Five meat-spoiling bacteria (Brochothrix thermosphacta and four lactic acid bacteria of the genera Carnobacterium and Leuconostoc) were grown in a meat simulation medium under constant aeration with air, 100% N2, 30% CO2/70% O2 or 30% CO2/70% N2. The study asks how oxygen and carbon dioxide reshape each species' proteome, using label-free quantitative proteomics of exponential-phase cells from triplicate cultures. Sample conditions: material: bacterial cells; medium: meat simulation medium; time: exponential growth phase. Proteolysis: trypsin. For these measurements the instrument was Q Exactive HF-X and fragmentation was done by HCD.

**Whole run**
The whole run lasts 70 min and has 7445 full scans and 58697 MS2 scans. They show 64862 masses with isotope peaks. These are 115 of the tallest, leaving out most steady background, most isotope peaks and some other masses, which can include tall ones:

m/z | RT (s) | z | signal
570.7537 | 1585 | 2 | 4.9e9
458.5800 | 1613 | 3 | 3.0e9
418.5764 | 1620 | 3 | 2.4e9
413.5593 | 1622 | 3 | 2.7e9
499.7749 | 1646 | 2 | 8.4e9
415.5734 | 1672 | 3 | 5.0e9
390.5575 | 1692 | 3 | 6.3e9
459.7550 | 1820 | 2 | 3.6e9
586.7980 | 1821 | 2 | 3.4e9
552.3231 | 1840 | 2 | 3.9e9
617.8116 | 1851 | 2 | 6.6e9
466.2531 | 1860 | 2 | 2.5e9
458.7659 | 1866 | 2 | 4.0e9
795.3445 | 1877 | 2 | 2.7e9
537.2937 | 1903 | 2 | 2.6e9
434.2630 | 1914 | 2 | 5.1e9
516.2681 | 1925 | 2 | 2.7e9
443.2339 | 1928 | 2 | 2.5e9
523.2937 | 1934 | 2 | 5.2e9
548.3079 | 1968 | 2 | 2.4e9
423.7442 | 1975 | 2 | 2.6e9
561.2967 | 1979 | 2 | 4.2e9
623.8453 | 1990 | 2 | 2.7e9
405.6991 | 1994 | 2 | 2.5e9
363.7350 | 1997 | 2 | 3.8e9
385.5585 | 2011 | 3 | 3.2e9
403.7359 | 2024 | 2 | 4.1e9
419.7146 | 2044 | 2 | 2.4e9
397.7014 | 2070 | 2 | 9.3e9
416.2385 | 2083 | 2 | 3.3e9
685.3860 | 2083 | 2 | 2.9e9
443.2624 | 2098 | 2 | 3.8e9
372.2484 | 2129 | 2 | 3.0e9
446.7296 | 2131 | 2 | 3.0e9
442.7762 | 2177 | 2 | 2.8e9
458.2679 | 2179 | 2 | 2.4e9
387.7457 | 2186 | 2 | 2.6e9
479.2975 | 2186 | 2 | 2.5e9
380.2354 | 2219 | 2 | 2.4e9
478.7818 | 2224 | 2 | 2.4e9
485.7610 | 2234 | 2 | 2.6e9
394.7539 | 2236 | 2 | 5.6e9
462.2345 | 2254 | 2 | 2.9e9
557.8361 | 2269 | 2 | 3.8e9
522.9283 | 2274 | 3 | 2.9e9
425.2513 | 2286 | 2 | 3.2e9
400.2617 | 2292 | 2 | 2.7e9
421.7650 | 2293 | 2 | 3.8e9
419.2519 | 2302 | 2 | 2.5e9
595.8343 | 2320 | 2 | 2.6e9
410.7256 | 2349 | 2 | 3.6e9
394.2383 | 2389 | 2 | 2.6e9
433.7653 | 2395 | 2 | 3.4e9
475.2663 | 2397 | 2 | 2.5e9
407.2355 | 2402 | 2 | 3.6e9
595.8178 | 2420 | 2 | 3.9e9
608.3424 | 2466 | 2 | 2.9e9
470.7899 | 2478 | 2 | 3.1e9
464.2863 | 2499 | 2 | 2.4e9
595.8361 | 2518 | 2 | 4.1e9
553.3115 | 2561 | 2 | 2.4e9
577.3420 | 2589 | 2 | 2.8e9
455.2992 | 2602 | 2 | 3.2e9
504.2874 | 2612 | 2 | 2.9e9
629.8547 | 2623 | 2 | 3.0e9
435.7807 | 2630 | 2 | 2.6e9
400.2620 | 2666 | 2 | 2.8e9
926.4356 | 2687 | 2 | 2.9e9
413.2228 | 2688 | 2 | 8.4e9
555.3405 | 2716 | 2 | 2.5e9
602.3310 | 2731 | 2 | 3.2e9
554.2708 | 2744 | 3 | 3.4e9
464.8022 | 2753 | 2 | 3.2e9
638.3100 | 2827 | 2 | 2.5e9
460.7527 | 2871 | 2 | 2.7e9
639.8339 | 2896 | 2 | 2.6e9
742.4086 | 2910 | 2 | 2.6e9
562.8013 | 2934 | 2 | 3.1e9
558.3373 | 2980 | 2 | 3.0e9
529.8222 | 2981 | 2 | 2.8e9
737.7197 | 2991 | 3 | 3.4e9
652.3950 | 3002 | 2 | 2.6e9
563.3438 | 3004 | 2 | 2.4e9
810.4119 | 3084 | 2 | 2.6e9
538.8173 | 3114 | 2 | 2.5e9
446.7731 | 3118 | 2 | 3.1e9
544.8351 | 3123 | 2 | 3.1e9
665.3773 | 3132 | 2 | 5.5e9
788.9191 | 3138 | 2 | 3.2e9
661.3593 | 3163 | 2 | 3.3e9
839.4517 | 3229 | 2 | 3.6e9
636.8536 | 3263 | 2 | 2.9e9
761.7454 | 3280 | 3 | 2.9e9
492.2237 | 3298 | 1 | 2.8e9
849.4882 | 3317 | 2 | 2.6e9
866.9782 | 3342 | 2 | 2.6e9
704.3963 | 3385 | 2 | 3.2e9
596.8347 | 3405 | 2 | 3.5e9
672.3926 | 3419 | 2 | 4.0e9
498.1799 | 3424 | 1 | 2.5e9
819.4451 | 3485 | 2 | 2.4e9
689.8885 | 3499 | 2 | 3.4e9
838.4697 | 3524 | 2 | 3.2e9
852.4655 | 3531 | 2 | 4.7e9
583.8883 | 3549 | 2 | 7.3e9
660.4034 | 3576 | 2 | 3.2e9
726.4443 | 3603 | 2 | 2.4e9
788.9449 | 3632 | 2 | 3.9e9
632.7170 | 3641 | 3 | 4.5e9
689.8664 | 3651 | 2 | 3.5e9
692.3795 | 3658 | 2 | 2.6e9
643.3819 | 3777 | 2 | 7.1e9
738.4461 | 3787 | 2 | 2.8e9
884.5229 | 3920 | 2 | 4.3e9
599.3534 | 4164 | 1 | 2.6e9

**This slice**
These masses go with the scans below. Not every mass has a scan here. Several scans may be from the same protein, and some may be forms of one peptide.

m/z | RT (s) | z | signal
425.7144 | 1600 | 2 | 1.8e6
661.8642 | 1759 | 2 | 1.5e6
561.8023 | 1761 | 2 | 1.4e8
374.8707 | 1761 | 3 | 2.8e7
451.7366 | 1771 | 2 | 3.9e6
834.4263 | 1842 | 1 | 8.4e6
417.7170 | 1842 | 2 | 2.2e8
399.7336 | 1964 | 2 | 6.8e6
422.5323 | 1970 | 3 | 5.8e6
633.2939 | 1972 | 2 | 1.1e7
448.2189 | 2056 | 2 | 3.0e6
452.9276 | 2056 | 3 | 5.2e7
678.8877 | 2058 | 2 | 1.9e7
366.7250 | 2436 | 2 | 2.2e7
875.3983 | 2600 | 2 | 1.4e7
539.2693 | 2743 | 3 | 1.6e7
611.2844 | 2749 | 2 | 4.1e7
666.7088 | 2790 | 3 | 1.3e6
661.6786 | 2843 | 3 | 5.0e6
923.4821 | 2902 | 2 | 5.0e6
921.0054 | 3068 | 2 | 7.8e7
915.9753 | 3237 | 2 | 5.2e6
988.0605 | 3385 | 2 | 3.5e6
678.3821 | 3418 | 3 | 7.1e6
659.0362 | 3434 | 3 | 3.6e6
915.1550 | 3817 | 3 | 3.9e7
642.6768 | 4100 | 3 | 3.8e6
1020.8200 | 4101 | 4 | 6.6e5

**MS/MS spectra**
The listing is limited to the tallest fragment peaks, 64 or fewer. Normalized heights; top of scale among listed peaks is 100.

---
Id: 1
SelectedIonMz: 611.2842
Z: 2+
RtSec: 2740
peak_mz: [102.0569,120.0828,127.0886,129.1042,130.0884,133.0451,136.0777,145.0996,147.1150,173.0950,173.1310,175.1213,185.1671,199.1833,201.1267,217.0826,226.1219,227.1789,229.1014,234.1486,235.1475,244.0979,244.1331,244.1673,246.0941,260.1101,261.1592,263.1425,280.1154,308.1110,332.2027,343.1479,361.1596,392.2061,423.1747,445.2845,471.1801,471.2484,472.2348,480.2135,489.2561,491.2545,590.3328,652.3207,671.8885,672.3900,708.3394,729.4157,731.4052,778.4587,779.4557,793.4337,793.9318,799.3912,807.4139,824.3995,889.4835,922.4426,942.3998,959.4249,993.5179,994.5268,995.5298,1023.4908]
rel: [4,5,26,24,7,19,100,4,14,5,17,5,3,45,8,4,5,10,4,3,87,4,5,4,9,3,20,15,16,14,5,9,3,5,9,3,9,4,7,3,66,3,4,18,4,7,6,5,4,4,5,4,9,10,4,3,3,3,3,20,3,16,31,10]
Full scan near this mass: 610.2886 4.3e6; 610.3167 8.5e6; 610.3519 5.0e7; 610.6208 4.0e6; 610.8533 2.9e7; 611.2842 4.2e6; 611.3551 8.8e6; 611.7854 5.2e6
Identified fragments: 147.1150 is y1, 261.1592 is y2, 489.2561 is y4, 652.3207 is y5, 799.3912 is y6, 959.4249 is y7, 480.2135 is y7++, 263.1425 is b2, 423.1747 is b3, 129.1042 is y1-H2O, 130.0884 is y1-NH3, 244.1331 is y2-NH3, 471.2484 is y4-H2O, 942.3998 is y7-NH3, 235.1475 is a2, 229.1014 is int PM, 246.0941 is int MN, 260.1101 is int VC[Carbamidomethyl], 280.1154 is int C[Carbamidomethyl]F-CO, 308.1110 is int C[Carbamidomethyl]F, 343.1479 is int PMN, 120.0828 is Imm-F, 133.0451 is Imm-C(cam), 136.0777 is Imm-Y
Peptide call: YVC[Carbamidomethyl]FYPMNK, 99%

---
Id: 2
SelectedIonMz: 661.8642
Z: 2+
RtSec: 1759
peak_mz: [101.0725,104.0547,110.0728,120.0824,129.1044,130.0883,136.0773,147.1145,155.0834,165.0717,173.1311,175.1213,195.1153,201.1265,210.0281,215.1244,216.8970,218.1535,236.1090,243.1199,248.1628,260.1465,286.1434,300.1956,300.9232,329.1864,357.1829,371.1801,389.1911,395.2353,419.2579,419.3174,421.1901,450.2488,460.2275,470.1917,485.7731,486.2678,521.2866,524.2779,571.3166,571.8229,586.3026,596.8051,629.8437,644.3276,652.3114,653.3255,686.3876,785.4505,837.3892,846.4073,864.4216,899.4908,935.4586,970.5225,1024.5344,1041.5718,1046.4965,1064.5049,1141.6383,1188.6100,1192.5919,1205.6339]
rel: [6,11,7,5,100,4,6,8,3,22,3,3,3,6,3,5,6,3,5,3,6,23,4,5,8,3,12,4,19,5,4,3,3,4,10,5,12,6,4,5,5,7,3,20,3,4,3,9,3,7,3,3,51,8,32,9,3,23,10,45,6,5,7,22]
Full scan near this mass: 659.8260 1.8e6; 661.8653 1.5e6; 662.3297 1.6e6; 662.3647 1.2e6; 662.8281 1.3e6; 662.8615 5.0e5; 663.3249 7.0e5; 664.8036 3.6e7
Identified fragments: -
Peptide call: no reliable match

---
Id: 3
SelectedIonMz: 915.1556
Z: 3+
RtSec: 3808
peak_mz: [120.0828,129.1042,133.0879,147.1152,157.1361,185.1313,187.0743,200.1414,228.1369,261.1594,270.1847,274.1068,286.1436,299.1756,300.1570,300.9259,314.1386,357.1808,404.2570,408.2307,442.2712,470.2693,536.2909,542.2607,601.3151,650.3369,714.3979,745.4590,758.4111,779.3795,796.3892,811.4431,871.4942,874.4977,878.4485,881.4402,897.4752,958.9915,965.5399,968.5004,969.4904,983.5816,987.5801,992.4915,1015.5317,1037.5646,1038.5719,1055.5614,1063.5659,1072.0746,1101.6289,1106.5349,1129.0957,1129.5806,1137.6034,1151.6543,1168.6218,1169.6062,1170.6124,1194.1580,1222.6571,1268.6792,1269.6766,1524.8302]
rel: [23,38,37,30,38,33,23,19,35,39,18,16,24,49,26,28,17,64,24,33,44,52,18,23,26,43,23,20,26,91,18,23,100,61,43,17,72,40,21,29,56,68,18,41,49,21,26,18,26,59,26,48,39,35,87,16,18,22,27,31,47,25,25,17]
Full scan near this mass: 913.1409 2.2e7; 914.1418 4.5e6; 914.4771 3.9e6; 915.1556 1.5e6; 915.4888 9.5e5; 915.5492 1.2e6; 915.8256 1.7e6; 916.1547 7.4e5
Identified fragments: 147.1152 is y1, 261.1594 is y2, 408.2307 is y3, 536.2909 is y4, 650.3369 is y5, 779.3795 is y6, 878.4485 is y7, 992.4915 is y8, 1106.5349 is y9, 958.9915 is y16++, 1015.5317 is y17++, 1072.0746 is y18++, 1137.6034 is y19++, 1194.1580 is y20++, 1222.6571 is y21++, 187.0743 is b2, 300.1570 is b3, 357.1808 is b4, 470.2693 is b5, 601.3151 is b6, 714.3979 is b7, 983.5816 is b9, 1524.8302 is b14, 1168.6218 is b21++, 129.1042 is y1-H2O, 1063.5659 is y18-NH3++, 1129.0957 is y19-NH3++, 1038.5719 is b19-H2O++, 442.2712 is a5, 200.1414 is int LN-CO, 228.1369 is int LN, 286.1436 is int DLG, 120.0828 is Imm-F
Peptide call: ADLGLMLLRPELSDLNNVENQFNK, 99%

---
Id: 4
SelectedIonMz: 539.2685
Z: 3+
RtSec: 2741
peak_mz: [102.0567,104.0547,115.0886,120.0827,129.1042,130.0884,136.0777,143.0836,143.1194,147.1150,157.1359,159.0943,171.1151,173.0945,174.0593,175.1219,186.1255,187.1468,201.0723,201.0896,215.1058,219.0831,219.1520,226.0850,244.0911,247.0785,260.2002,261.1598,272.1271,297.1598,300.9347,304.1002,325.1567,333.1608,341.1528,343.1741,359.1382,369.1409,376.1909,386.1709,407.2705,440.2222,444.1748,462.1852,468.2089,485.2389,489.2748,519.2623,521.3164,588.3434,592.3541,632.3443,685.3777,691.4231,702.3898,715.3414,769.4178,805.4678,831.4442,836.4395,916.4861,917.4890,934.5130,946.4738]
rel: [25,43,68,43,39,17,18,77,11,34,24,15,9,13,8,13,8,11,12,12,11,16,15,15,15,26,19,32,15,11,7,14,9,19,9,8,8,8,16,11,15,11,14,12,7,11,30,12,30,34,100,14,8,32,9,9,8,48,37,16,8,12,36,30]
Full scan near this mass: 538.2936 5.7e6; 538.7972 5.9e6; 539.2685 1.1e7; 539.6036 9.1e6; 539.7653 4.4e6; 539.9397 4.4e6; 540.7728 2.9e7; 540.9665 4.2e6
Identified fragments: -
Peptide call: unidentified

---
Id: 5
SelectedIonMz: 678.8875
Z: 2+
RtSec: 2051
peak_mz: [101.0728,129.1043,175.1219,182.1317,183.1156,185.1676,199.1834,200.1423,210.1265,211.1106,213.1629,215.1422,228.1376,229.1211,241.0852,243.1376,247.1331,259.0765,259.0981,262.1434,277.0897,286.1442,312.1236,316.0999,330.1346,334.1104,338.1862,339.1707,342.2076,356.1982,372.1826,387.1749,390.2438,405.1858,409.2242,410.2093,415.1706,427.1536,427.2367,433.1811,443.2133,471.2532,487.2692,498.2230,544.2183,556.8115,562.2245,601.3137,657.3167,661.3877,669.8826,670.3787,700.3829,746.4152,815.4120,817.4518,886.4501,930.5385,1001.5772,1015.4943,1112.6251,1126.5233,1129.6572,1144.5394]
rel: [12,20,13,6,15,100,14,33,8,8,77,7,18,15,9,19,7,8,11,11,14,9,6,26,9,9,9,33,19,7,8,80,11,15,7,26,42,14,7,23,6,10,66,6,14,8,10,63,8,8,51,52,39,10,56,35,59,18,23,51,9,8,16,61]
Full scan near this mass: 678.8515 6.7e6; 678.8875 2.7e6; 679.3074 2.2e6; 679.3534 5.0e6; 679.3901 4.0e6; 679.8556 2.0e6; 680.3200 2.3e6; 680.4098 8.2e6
Identified fragments: 262.1434 is y2, 390.2438 is y3, 746.4152 is y6, 817.4518 is y7, 930.5385 is y8, 1001.5772 is y9, 228.1376 is b2, 356.1982 is b3, 427.2367 is b4, 129.1043 is y1-H2O, 556.8115 is y10-NH3++, 210.1265 is b2-H2O, 211.1106 is b2-NH3, 338.1862 is b3-H2O, 339.1707 is b3-NH3, 410.2093 is b4-NH3, 101.0728 is a1, 200.1423 is a2, 669.8826 is parent-H2O++, 670.3787 is parent-NH3++
Peptide call: QVQAIANEIKDK, 99%

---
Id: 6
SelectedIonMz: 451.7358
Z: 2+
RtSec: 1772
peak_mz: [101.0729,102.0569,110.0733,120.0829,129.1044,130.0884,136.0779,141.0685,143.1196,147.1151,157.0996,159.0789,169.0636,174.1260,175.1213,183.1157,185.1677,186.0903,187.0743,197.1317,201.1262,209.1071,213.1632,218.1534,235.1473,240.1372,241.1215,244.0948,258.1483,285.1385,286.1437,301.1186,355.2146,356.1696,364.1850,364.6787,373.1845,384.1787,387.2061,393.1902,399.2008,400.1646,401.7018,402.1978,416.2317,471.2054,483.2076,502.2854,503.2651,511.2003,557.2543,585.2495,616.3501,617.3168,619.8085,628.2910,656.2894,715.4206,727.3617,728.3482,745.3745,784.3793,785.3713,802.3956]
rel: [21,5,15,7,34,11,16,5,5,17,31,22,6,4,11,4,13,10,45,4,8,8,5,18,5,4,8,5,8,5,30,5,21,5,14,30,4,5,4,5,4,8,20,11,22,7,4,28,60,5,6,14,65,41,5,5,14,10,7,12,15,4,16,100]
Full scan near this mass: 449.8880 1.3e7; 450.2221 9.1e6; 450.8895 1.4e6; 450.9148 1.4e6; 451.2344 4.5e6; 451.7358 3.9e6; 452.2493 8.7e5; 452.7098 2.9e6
Identified fragments: -
Peptide call: unknown

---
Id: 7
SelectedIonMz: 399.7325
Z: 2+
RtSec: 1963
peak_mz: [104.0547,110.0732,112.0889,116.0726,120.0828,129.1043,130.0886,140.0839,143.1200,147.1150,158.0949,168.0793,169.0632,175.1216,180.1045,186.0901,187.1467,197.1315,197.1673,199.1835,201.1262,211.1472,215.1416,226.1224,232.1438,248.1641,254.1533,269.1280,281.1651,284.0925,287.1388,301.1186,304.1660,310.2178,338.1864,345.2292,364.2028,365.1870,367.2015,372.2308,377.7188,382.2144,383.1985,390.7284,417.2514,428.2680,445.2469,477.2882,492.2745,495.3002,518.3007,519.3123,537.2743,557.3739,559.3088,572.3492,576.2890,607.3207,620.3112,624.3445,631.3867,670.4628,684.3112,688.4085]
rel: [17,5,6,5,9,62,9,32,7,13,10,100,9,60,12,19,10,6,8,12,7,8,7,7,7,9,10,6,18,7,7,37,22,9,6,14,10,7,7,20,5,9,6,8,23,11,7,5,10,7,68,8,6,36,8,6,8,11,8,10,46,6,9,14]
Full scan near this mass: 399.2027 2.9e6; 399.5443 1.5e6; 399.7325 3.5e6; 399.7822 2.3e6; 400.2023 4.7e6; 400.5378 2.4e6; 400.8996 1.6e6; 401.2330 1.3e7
Identified fragments: -
Peptide call: no reliable match

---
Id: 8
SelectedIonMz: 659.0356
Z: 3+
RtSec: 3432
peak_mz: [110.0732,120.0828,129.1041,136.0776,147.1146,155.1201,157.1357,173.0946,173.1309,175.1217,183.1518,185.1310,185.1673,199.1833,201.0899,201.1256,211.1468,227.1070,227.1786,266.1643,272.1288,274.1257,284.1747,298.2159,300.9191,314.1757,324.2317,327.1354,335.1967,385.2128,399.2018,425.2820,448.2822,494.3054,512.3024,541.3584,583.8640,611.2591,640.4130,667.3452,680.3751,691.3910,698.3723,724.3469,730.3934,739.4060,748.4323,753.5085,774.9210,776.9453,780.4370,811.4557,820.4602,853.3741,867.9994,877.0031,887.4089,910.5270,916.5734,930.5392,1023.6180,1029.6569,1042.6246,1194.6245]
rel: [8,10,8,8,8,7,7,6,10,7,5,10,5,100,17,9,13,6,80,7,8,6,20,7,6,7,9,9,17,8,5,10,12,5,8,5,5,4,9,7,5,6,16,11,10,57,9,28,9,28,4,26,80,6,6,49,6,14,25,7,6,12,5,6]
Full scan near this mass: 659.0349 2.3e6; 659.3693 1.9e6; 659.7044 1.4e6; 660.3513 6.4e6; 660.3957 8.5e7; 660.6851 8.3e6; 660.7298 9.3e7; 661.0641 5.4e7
Identified fragments: 147.1146 is y1, 284.1747 is y2, 399.2018 is y3, 698.3723 is y5, 811.4557 is y6, 910.5270 is y7, 1023.6180 is y8, 512.3024 is y8++, 739.4060 is y12++, 774.9210 is y13++, 227.1786 is b2, 298.2159 is b3, 129.1041 is y1-H2O, 266.1643 is y2-H2O, 730.3934 is y12-H2O++, 691.3910 is b7-H2O, 199.1833 is a2, 157.1357 is int LA-CO, 173.0946 is int AE-CO, 185.1310 is int LA, 201.0899 is int AE, 272.1288 is int AEA, 314.1757 is int LAE, 327.1354 is int PNN[Deamidated], 385.2128 is int LAEA, 667.3452 is int PNN[Deamidated]QLV, 110.0732 is Imm-H
Peptide call: ILAEAPNN[Deamidated]QLVIWLDHK, 50%; else ILAEAPN[Deamidated]NQLVIWLDHK, 40%; else ILAEAPNNQ[Deamidated]LVIWLDHK, 10%
The site of the modification is ambiguous.

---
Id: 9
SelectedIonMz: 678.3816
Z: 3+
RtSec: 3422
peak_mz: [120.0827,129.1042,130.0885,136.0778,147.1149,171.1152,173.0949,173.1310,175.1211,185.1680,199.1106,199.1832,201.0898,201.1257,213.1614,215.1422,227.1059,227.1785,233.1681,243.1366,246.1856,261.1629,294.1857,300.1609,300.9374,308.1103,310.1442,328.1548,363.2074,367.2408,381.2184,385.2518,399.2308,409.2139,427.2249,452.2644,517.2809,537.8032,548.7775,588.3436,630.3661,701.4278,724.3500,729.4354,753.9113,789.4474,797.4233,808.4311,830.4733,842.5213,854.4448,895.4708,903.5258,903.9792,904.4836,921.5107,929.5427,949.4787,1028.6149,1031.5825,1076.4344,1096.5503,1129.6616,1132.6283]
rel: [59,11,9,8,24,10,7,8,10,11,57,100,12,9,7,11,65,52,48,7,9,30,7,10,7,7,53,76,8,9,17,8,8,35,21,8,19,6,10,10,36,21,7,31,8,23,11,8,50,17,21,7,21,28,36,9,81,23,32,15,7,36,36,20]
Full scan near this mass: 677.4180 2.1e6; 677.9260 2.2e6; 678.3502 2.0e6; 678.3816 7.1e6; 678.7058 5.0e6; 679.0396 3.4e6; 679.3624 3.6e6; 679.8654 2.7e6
Identified fragments: 147.1149 is y1, 246.1856 is y2, 537.8032 is y9++, 753.9113 is y13++, 797.4233 is y14++, 854.4448 is y15++, 903.9792 is y16++, 227.1785 is b2, 129.1042 is y1-H2O, 130.0885 is y1-NH3, 895.4708 is y16-NH3++, 199.1832 is a2, 120.0827 is Imm-F, 904.4836 is y16++ 13C
Peptide call: LIVNSGFLDNRPGWFAVK, 90%

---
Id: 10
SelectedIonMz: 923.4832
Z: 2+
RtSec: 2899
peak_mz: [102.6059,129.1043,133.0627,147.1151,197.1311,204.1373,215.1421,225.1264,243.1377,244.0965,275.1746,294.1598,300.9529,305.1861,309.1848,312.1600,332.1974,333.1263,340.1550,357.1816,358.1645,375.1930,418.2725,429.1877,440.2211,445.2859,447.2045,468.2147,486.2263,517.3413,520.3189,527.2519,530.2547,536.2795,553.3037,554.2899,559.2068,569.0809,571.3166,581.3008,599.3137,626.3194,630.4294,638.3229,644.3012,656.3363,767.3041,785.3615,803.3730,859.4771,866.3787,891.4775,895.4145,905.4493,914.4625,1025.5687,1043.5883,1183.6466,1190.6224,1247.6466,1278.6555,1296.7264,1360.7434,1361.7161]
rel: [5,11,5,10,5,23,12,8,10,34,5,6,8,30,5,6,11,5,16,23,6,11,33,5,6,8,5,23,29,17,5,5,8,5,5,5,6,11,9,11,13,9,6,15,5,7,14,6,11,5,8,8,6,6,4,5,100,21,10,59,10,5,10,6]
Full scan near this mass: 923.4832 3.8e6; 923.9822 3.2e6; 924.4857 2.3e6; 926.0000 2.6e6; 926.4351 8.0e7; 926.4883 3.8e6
Identified fragments: 147.1151 is y1, 204.1373 is y2, 305.1861 is y3, 418.2725 is y4, 517.3413 is y5, 630.4294 is y6, 1043.5883 is y10, 1190.6224 is y11, 1247.6466 is y12, 1360.7434 is y13, 243.1377 is b2, 358.1645 is b3, 486.2263 is b4, 599.3137 is b5, 656.3363 is b6, 803.3730 is b7, 129.1043 is y1-H2O, 1025.5687 is y10-H2O, 1183.6466 is y12-CH4SO, 1296.7264 is y13-CH4SO, 225.1264 is b2-H2O, 340.1550 is b3-H2O, 468.2147 is b4-H2O, 581.3008 is b5-H2O, 638.3229 is b6-H2O, 785.3615 is b7-H2O, 215.1421 is a2, 571.3166 is a5, 891.4775 is parent-CH4SO++, 244.0965 is int DQ, 357.1816 is int LDQ, 527.2519 is int PSNDI, 626.3194 is int PSNDIV
Peptide call: ELDQIGM[Oxidation]PSNDIVLTGK, 99%

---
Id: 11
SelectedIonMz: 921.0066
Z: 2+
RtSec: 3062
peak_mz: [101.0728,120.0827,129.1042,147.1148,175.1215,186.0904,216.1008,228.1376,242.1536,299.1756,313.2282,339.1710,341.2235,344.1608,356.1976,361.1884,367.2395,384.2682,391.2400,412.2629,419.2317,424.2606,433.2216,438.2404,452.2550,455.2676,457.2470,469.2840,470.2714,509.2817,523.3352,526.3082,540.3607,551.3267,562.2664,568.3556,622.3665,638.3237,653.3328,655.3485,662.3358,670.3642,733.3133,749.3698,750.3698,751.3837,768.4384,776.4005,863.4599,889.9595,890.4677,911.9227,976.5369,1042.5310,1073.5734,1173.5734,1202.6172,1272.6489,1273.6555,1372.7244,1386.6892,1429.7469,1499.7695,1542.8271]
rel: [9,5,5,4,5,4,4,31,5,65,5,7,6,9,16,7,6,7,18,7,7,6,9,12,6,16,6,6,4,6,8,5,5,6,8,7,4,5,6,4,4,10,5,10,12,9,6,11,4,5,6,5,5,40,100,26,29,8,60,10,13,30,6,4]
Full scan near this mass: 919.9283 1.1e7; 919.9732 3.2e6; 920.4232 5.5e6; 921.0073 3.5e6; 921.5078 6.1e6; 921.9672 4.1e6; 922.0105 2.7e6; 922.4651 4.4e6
Identified fragments: 175.1215 is y1, 433.2216 is y4, 562.2664 is y5, 776.4005 is y7, 1073.5734 is y10, 1202.6172 is y11, 1273.6555 is y12, 1372.7244 is y13, 1429.7469 is y14, 1542.8271 is y15, 228.1376 is b2, 299.1756 is b3, 412.2629 is b4, 469.2840 is b5, 568.3556 is b6, 768.4384 is b8, 452.2550 is b5-NH3, 551.3267 is b6-NH3, 622.3665 is b7-NH3, 384.2682 is a4, 540.3607 is a6, 186.0904 is int NA, 242.1536 is int ALG, 341.2235 is int ALGV, 356.1976 is int NALG
Peptide call: INALGVAEPSITIESGNR, 99%

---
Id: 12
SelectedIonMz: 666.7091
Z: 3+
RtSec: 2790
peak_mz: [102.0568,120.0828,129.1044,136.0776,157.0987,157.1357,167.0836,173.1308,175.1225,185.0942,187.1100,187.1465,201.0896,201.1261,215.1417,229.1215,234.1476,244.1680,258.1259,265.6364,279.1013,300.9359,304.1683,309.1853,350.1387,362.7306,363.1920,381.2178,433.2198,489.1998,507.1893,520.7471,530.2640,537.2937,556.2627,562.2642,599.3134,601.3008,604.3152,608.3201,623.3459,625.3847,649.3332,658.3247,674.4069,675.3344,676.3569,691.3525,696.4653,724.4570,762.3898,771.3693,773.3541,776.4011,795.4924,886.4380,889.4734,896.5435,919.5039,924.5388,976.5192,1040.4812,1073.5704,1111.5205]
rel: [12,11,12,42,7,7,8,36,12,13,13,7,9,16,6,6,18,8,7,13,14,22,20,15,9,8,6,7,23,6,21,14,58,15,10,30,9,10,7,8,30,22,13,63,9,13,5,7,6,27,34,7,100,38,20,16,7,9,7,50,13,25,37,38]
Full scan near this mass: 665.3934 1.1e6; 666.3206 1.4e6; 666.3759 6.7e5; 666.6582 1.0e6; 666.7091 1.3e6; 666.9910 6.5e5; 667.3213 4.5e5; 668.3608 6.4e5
Identified fragments: 175.1225 is y1, 433.2198 is y4, 562.2642 is y5, 776.4011 is y7, 889.4734 is y8, 976.5192 is y9, 1073.5704 is y10, 537.2937 is y10++, 625.3847 is b6, 724.4570 is b7, 362.7306 is b7++, 795.4924 is b8, 924.5388 is b9, 658.3247 is y6-NH3, 896.5435 is a9, 102.0568 is Imm-E
Peptide call: RINALGVAEPSITIESGNR selected as M+1, 99%

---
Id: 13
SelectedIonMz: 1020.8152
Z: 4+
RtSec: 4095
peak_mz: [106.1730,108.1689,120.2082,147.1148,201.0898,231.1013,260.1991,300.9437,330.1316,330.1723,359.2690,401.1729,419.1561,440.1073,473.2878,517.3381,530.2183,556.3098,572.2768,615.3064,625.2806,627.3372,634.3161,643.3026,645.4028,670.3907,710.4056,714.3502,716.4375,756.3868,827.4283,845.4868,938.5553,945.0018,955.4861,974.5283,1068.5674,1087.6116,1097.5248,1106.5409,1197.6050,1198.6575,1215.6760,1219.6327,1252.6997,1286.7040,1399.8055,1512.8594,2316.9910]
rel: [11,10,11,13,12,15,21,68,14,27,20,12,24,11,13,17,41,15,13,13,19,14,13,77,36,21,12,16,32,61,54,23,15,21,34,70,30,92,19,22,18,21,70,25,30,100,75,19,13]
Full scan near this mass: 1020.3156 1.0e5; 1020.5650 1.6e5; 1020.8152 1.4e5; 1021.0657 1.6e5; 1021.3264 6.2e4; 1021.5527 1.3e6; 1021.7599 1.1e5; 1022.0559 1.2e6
Identified fragments: -
Peptide call: no confident match

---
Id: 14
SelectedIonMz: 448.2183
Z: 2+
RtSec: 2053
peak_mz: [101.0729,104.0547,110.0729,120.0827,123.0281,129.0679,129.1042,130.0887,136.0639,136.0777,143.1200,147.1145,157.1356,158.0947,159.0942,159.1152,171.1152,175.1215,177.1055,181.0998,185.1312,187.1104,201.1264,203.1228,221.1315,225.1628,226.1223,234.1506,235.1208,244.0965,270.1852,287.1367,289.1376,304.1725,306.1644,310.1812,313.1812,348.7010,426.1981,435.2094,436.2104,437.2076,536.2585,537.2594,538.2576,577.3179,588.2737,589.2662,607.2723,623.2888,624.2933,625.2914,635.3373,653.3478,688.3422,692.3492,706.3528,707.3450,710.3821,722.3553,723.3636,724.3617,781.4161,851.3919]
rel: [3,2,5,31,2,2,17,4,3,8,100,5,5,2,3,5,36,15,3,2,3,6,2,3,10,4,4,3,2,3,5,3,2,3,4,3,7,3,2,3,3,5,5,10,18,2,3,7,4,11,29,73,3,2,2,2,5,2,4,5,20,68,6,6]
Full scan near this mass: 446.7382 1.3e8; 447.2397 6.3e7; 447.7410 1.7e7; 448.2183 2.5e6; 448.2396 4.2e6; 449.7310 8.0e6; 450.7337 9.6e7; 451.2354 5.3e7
Identified fragments: 175.1215 is y1, 306.1644 is y2, 536.2585 is y4, 158.0947 is y1-NH3, 289.1376 is y2-NH3, 104.0547 is Imm-M
Peptide call: KAC[Carbamidomethyl]ETMR, 35%

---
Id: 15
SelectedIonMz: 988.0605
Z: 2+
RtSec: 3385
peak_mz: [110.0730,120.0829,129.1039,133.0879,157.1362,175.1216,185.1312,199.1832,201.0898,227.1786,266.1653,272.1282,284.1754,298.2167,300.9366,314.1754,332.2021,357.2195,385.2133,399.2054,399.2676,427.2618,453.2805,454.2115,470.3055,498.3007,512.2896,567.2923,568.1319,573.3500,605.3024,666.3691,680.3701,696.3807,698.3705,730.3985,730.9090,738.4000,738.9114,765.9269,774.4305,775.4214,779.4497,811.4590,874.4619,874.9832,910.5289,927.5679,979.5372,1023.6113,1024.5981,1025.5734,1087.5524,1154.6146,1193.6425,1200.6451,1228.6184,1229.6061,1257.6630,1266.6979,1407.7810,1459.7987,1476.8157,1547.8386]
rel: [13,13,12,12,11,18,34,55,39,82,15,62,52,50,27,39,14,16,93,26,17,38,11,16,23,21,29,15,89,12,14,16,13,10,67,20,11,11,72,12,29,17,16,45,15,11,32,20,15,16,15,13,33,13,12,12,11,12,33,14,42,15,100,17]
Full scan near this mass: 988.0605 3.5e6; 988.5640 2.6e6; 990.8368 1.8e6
Identified fragments: 284.1754 is y2, 399.2054 is y3, 512.2896 is y4, 698.3705 is y5, 811.4590 is y6, 910.5289 is y7, 1023.6113 is y8, 1476.8157 is y12, 738.9114 is y12++, 774.4305 is y13++, 227.1786 is b2, 298.2167 is b3, 427.2618 is b4, 498.3007 is b5, 129.1039 is y1-H2O, 266.1653 is y2-H2O, 1459.7987 is y12-NH3, 730.3985 is y12-NH3++, 199.1832 is a2, 399.2676 is a4, 470.3055 is a5, 157.1362 is int LA-CO, 185.1312 is int LA, 201.0898 is int AE, 272.1282 is int AEA, 314.1754 is int LAE, 385.2133 is int LAEA, 454.2115 is int PNNQ, 567.2923 is int PNNQL, 666.3691 is int PNNQLV, 110.0730 is Imm-H
Peptide call: ILAEAPNNQLVIWLDHK selected as M+1, 99%

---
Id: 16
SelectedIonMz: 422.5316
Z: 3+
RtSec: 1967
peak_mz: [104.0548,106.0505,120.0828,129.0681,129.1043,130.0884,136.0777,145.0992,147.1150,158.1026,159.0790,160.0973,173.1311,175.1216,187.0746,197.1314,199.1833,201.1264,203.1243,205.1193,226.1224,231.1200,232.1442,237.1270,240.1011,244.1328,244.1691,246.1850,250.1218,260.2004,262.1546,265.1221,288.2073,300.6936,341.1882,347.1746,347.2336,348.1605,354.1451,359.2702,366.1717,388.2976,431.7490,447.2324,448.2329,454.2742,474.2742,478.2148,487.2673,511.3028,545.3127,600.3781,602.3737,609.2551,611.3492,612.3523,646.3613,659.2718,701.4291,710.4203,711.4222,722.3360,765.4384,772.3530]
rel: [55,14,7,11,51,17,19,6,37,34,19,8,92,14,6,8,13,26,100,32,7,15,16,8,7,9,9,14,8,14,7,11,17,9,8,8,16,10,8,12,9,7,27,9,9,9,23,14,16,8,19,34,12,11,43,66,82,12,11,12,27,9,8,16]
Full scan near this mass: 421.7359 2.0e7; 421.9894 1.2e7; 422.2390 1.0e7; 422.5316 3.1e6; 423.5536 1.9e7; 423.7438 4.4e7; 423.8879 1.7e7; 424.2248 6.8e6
Identified fragments: 175.1216 is y1, 232.1442 is y2, 347.1746 is y3, 478.2148 is y4, 609.2551 is y5, 722.3360 is y6, 187.0746 is b2, 159.0790 is a2, 104.0548 is Imm-M
Peptide call: DANDKLMMDGR, 90%

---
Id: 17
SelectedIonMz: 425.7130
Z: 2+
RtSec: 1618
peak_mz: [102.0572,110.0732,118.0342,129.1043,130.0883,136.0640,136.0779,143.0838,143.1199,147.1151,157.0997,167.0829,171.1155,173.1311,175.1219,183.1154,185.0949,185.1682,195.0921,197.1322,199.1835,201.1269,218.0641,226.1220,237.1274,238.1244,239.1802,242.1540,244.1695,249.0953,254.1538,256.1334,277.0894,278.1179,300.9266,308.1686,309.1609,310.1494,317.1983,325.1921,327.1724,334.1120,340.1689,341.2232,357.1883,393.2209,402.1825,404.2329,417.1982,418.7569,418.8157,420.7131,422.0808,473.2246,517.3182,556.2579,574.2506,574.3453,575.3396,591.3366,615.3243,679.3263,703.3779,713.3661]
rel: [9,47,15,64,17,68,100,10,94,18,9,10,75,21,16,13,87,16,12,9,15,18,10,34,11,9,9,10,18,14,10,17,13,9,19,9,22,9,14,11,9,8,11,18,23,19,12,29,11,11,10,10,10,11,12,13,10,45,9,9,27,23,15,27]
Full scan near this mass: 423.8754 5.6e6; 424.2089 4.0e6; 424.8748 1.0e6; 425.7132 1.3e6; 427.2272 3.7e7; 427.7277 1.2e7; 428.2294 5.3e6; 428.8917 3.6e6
Identified fragments: 175.1219 is y1, 317.1983 is y3, 404.2329 is y4, 517.3182 is y5, 574.3453 is y6, 703.3779 is y7, 277.0894 is b2, 334.1120 is b3, 249.0953 is a2, 417.1982 is parent-NH3++, 102.0572 is Imm-E
Peptide call: M[Oxidation]EGLSAAR, 90%

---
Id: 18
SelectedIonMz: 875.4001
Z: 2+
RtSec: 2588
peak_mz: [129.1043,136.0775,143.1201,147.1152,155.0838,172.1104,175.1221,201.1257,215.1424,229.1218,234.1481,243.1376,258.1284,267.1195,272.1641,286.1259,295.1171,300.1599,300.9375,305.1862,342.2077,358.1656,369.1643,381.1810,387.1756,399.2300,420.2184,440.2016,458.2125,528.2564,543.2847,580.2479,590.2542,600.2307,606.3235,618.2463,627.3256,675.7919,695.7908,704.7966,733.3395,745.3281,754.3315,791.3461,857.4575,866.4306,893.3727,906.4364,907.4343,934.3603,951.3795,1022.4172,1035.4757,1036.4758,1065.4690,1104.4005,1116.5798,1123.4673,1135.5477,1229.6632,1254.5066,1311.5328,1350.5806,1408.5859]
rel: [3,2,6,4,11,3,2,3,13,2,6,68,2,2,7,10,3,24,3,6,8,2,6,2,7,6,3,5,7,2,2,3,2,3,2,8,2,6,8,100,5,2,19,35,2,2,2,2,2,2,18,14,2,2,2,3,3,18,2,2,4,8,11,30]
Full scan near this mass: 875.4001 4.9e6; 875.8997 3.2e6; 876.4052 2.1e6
Identified fragments: -
Peptide call: no confident match

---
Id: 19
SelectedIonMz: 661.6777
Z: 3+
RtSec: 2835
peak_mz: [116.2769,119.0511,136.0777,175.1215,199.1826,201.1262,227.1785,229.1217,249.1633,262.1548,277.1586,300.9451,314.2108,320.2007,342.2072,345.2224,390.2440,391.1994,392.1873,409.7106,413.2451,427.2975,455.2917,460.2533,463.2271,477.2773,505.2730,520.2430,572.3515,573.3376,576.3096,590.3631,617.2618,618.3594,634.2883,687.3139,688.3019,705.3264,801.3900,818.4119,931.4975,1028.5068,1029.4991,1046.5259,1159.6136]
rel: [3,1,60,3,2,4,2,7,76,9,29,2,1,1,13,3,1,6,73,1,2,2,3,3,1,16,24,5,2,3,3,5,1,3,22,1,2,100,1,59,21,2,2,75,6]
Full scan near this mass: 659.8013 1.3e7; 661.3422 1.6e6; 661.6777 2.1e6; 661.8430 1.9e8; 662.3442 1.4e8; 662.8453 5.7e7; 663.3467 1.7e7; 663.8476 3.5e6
Identified fragments: -
Peptide call: no peptide assigned

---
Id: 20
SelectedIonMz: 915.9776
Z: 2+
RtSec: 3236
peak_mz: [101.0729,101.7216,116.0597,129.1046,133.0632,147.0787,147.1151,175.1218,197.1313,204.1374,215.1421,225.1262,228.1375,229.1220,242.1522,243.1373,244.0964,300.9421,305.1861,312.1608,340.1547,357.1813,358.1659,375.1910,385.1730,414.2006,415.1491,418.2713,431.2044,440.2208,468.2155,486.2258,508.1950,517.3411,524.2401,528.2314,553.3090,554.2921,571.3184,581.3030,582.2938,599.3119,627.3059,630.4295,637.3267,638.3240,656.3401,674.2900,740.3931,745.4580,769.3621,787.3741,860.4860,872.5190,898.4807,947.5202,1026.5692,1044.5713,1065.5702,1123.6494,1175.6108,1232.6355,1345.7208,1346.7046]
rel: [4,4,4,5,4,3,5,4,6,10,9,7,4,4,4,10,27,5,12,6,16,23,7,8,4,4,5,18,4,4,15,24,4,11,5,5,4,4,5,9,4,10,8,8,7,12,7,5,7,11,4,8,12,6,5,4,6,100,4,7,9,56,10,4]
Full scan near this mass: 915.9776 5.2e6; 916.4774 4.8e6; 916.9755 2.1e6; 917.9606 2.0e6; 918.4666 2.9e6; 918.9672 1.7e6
Relative to scan 10, this peptide measures about 15.01 Da lighter. Shared peaks include scan 10's b5, b6, y1, y2, y3, y4, y5 and y6. Shifted by that mass: scan 10's y11 to 1175.6108, y12 to 1232.6355, y13 to 1345.7208.
Identified fragments: 147.1151 is y1, 204.1374 is y2, 305.1861 is y3, 418.2713 is y4, 517.3411 is y5, 630.4295 is y6, 745.4580 is y7, 860.4860 is y8, 947.5202 is y9, 1044.5713 is y10, 1175.6108 is y11, 1232.6355 is y12, 1345.7208 is y13, 243.1373 is b2, 358.1659 is b3, 486.2258 is b4, 599.3119 is b5, 656.3401 is b6, 787.3741 is b7, 129.1046 is y1-H2O, 1026.5692 is y10-H2O, 225.1262 is b2-H2O, 340.1547 is b3-H2O, 468.2155 is b4-H2O, 581.3030 is b5-H2O, 638.3240 is b6-H2O, 769.3621 is b7-H2O, 215.1421 is a2, 571.3184 is a5, 229.1220 is int LD, 242.1522 is int QI, 244.0964 is int DQ, 357.1813 is int LDQ, 414.2006 is int DQIG, 415.1491 is int PSN[Deamidated]D, 627.3059 is int PSN[Deamidated]DIV, 101.0729 is Imm-Q
Peptide call: ELDQIGMPSN[Deamidated]DIVLTGK, 99%

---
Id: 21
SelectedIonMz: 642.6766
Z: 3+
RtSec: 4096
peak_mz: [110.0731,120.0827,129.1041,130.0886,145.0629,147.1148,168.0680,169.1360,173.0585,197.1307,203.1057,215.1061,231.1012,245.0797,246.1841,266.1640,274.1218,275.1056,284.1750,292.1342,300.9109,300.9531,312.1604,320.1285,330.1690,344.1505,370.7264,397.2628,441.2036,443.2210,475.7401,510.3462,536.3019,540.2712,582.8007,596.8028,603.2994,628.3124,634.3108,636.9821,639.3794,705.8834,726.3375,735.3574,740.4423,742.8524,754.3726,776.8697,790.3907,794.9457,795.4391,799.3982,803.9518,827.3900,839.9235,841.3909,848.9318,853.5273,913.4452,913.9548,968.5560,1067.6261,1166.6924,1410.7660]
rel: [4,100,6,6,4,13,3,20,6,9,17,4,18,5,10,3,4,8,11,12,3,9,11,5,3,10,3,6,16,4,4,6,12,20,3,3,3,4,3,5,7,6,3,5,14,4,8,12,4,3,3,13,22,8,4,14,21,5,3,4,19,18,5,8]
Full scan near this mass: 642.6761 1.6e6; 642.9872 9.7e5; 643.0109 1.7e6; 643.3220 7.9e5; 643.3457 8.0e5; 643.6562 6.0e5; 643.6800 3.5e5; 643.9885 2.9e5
Identified fragments: -
Peptide call: unidentified

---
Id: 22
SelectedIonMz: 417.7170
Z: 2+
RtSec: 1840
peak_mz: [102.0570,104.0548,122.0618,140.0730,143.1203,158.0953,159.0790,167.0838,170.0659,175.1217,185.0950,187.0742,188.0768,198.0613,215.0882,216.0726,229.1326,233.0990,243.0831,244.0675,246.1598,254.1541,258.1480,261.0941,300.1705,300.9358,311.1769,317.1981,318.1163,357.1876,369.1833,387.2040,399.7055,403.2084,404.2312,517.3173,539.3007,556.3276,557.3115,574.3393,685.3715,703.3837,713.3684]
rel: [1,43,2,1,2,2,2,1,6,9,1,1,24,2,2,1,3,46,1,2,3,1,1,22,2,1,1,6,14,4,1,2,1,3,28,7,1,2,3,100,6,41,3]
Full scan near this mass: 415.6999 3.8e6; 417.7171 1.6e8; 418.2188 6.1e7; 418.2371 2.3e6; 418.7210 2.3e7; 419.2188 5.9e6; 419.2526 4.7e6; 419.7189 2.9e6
Compared with scan 17, the neutral mass is about 15.99 Da lighter. Shared peaks include scan 17's y1, y3, y4, y5, y6 and y7. Moved by the same mass: that scan's b2 to 261.0941, b3 to 318.1163.
Identified fragments: 175.1217 is y1, 246.1598 is y2, 317.1981 is y3, 404.2312 is y4, 517.3173 is y5, 574.3393 is y6, 703.3837 is y7, 261.0941 is b2, 318.1163 is b3, 158.0953 is y1-NH3, 229.1326 is y2-NH3, 300.1705 is y3-NH3, 387.2040 is y4-NH3, 556.3276 is y6-H2O, 557.3115 is y6-NH3, 685.3715 is y7-H2O, 243.0831 is b2-H2O, 233.0990 is a2, 159.0790 is int SA, 187.0742 is int EG, 258.1480 is int GLS, 102.0570 is Imm-E, 104.0548 is Imm-M
Peptide call: MEGLSAAR, 99%

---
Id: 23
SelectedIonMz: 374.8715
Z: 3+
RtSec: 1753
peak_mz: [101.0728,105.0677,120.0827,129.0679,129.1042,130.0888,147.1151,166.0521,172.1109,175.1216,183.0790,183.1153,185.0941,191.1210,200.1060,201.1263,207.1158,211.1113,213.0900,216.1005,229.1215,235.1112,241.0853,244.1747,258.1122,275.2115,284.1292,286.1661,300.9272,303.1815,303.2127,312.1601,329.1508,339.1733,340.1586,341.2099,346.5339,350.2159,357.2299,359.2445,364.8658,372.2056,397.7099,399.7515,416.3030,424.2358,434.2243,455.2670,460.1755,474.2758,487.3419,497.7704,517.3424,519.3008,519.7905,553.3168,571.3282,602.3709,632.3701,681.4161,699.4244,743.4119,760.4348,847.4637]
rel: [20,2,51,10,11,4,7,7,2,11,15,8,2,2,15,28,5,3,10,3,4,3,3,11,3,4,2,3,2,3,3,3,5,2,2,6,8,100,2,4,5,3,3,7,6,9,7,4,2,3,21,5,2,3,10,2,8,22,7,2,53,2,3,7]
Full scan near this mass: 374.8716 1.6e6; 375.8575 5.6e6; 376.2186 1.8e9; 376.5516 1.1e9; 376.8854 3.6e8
Identified fragments: 147.1151 is y1, 275.2115 is y2, 517.3424 is y4, 632.3701 is y5, 760.4348 is y6, 847.4637 is y7, 424.2358 is y7++, 497.7704 is y8++, 129.0679 is b2, 129.1042 is y1-H2O, 130.0888 is y1-NH3, 372.2056 is y6-NH3++, 101.0728 is a2, 460.1755 is int SQDE, 120.0827 is Imm-F
Peptide call: GAFSQDEIKK, 99%

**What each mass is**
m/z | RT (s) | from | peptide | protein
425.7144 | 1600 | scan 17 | M[Oxidation]EGLSAAR | rsfS
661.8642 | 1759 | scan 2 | unassigned | -
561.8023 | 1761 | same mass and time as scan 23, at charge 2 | GAFSQDEIKK | secF
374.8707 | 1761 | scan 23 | GAFSQDEIKK | secF
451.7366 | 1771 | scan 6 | unassigned | -
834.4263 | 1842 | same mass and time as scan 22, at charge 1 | MEGLSAAR | rsfS
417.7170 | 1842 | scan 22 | MEGLSAAR | rsfS
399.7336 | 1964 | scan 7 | unassigned | -
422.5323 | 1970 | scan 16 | DANDKLMMDGR | secF
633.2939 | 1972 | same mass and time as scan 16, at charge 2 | DANDKLMMDGR | secF
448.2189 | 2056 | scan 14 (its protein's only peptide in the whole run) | KAC[Carbamidomethyl]ETMR (only a guess) | DNA cytosine methyltransferase (A0AAW9KA55), if the peptide is right (rests on one peptide)
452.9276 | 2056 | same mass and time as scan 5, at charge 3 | QVQAIANEIKDK | rsfS
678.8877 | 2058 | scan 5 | QVQAIANEIKDK | rsfS
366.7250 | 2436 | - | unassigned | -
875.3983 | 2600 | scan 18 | unassigned | -
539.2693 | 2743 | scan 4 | unassigned | -
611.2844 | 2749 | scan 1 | YVC[Carbamidomethyl]FYPMNK | hemQ
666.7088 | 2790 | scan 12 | RINALGVAEPSITIESGNR selected as M+1 | secF
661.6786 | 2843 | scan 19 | unassigned | -
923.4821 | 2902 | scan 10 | ELDQIGM[Oxidation]PSNDIVLTGK | secF
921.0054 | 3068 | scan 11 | INALGVAEPSITIESGNR | secF
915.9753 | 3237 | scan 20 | ELDQIGMPSN[Deamidated]DIVLTGK | secF
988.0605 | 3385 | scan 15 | ILAEAPNNQLVIWLDHK selected as M+1 | secF
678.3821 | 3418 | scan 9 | LIVNSGFLDNRPGWFAVK | secF
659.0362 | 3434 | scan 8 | ILAEAPNN[Deamidated]QLVIWLDHK (site uncertain) | secF
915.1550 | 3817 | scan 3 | ADLGLMLLRPELSDLNNVENQFNK | hemQ
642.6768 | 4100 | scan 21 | unassigned | -
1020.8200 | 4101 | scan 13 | unassigned | -

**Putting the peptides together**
- Scans 1 and 3: 2 peptides of Coproheme decarboxylase (hemQ, A0A1D2LJE6). These scans cover residues 68-91 and 139-147 of its 247 residues.
- Scans 5, 17 and 22: 2 peptides of Ribosomal silencing factor RsfS (rsfS, A0A2X0QDF1). These scans cover residues 48-59 and 70-77 of its 118 residues.
- Scans 8, 9, 10, 11, 12, 15, 16, 20 and 23: 7 peptides of Multifunctional fusion protein (secF, A0A1D2LTY8). These scans cover residues 73-91, 119-129, 165-181, 408-425, 505-521 and 532-541 of its 756 residues.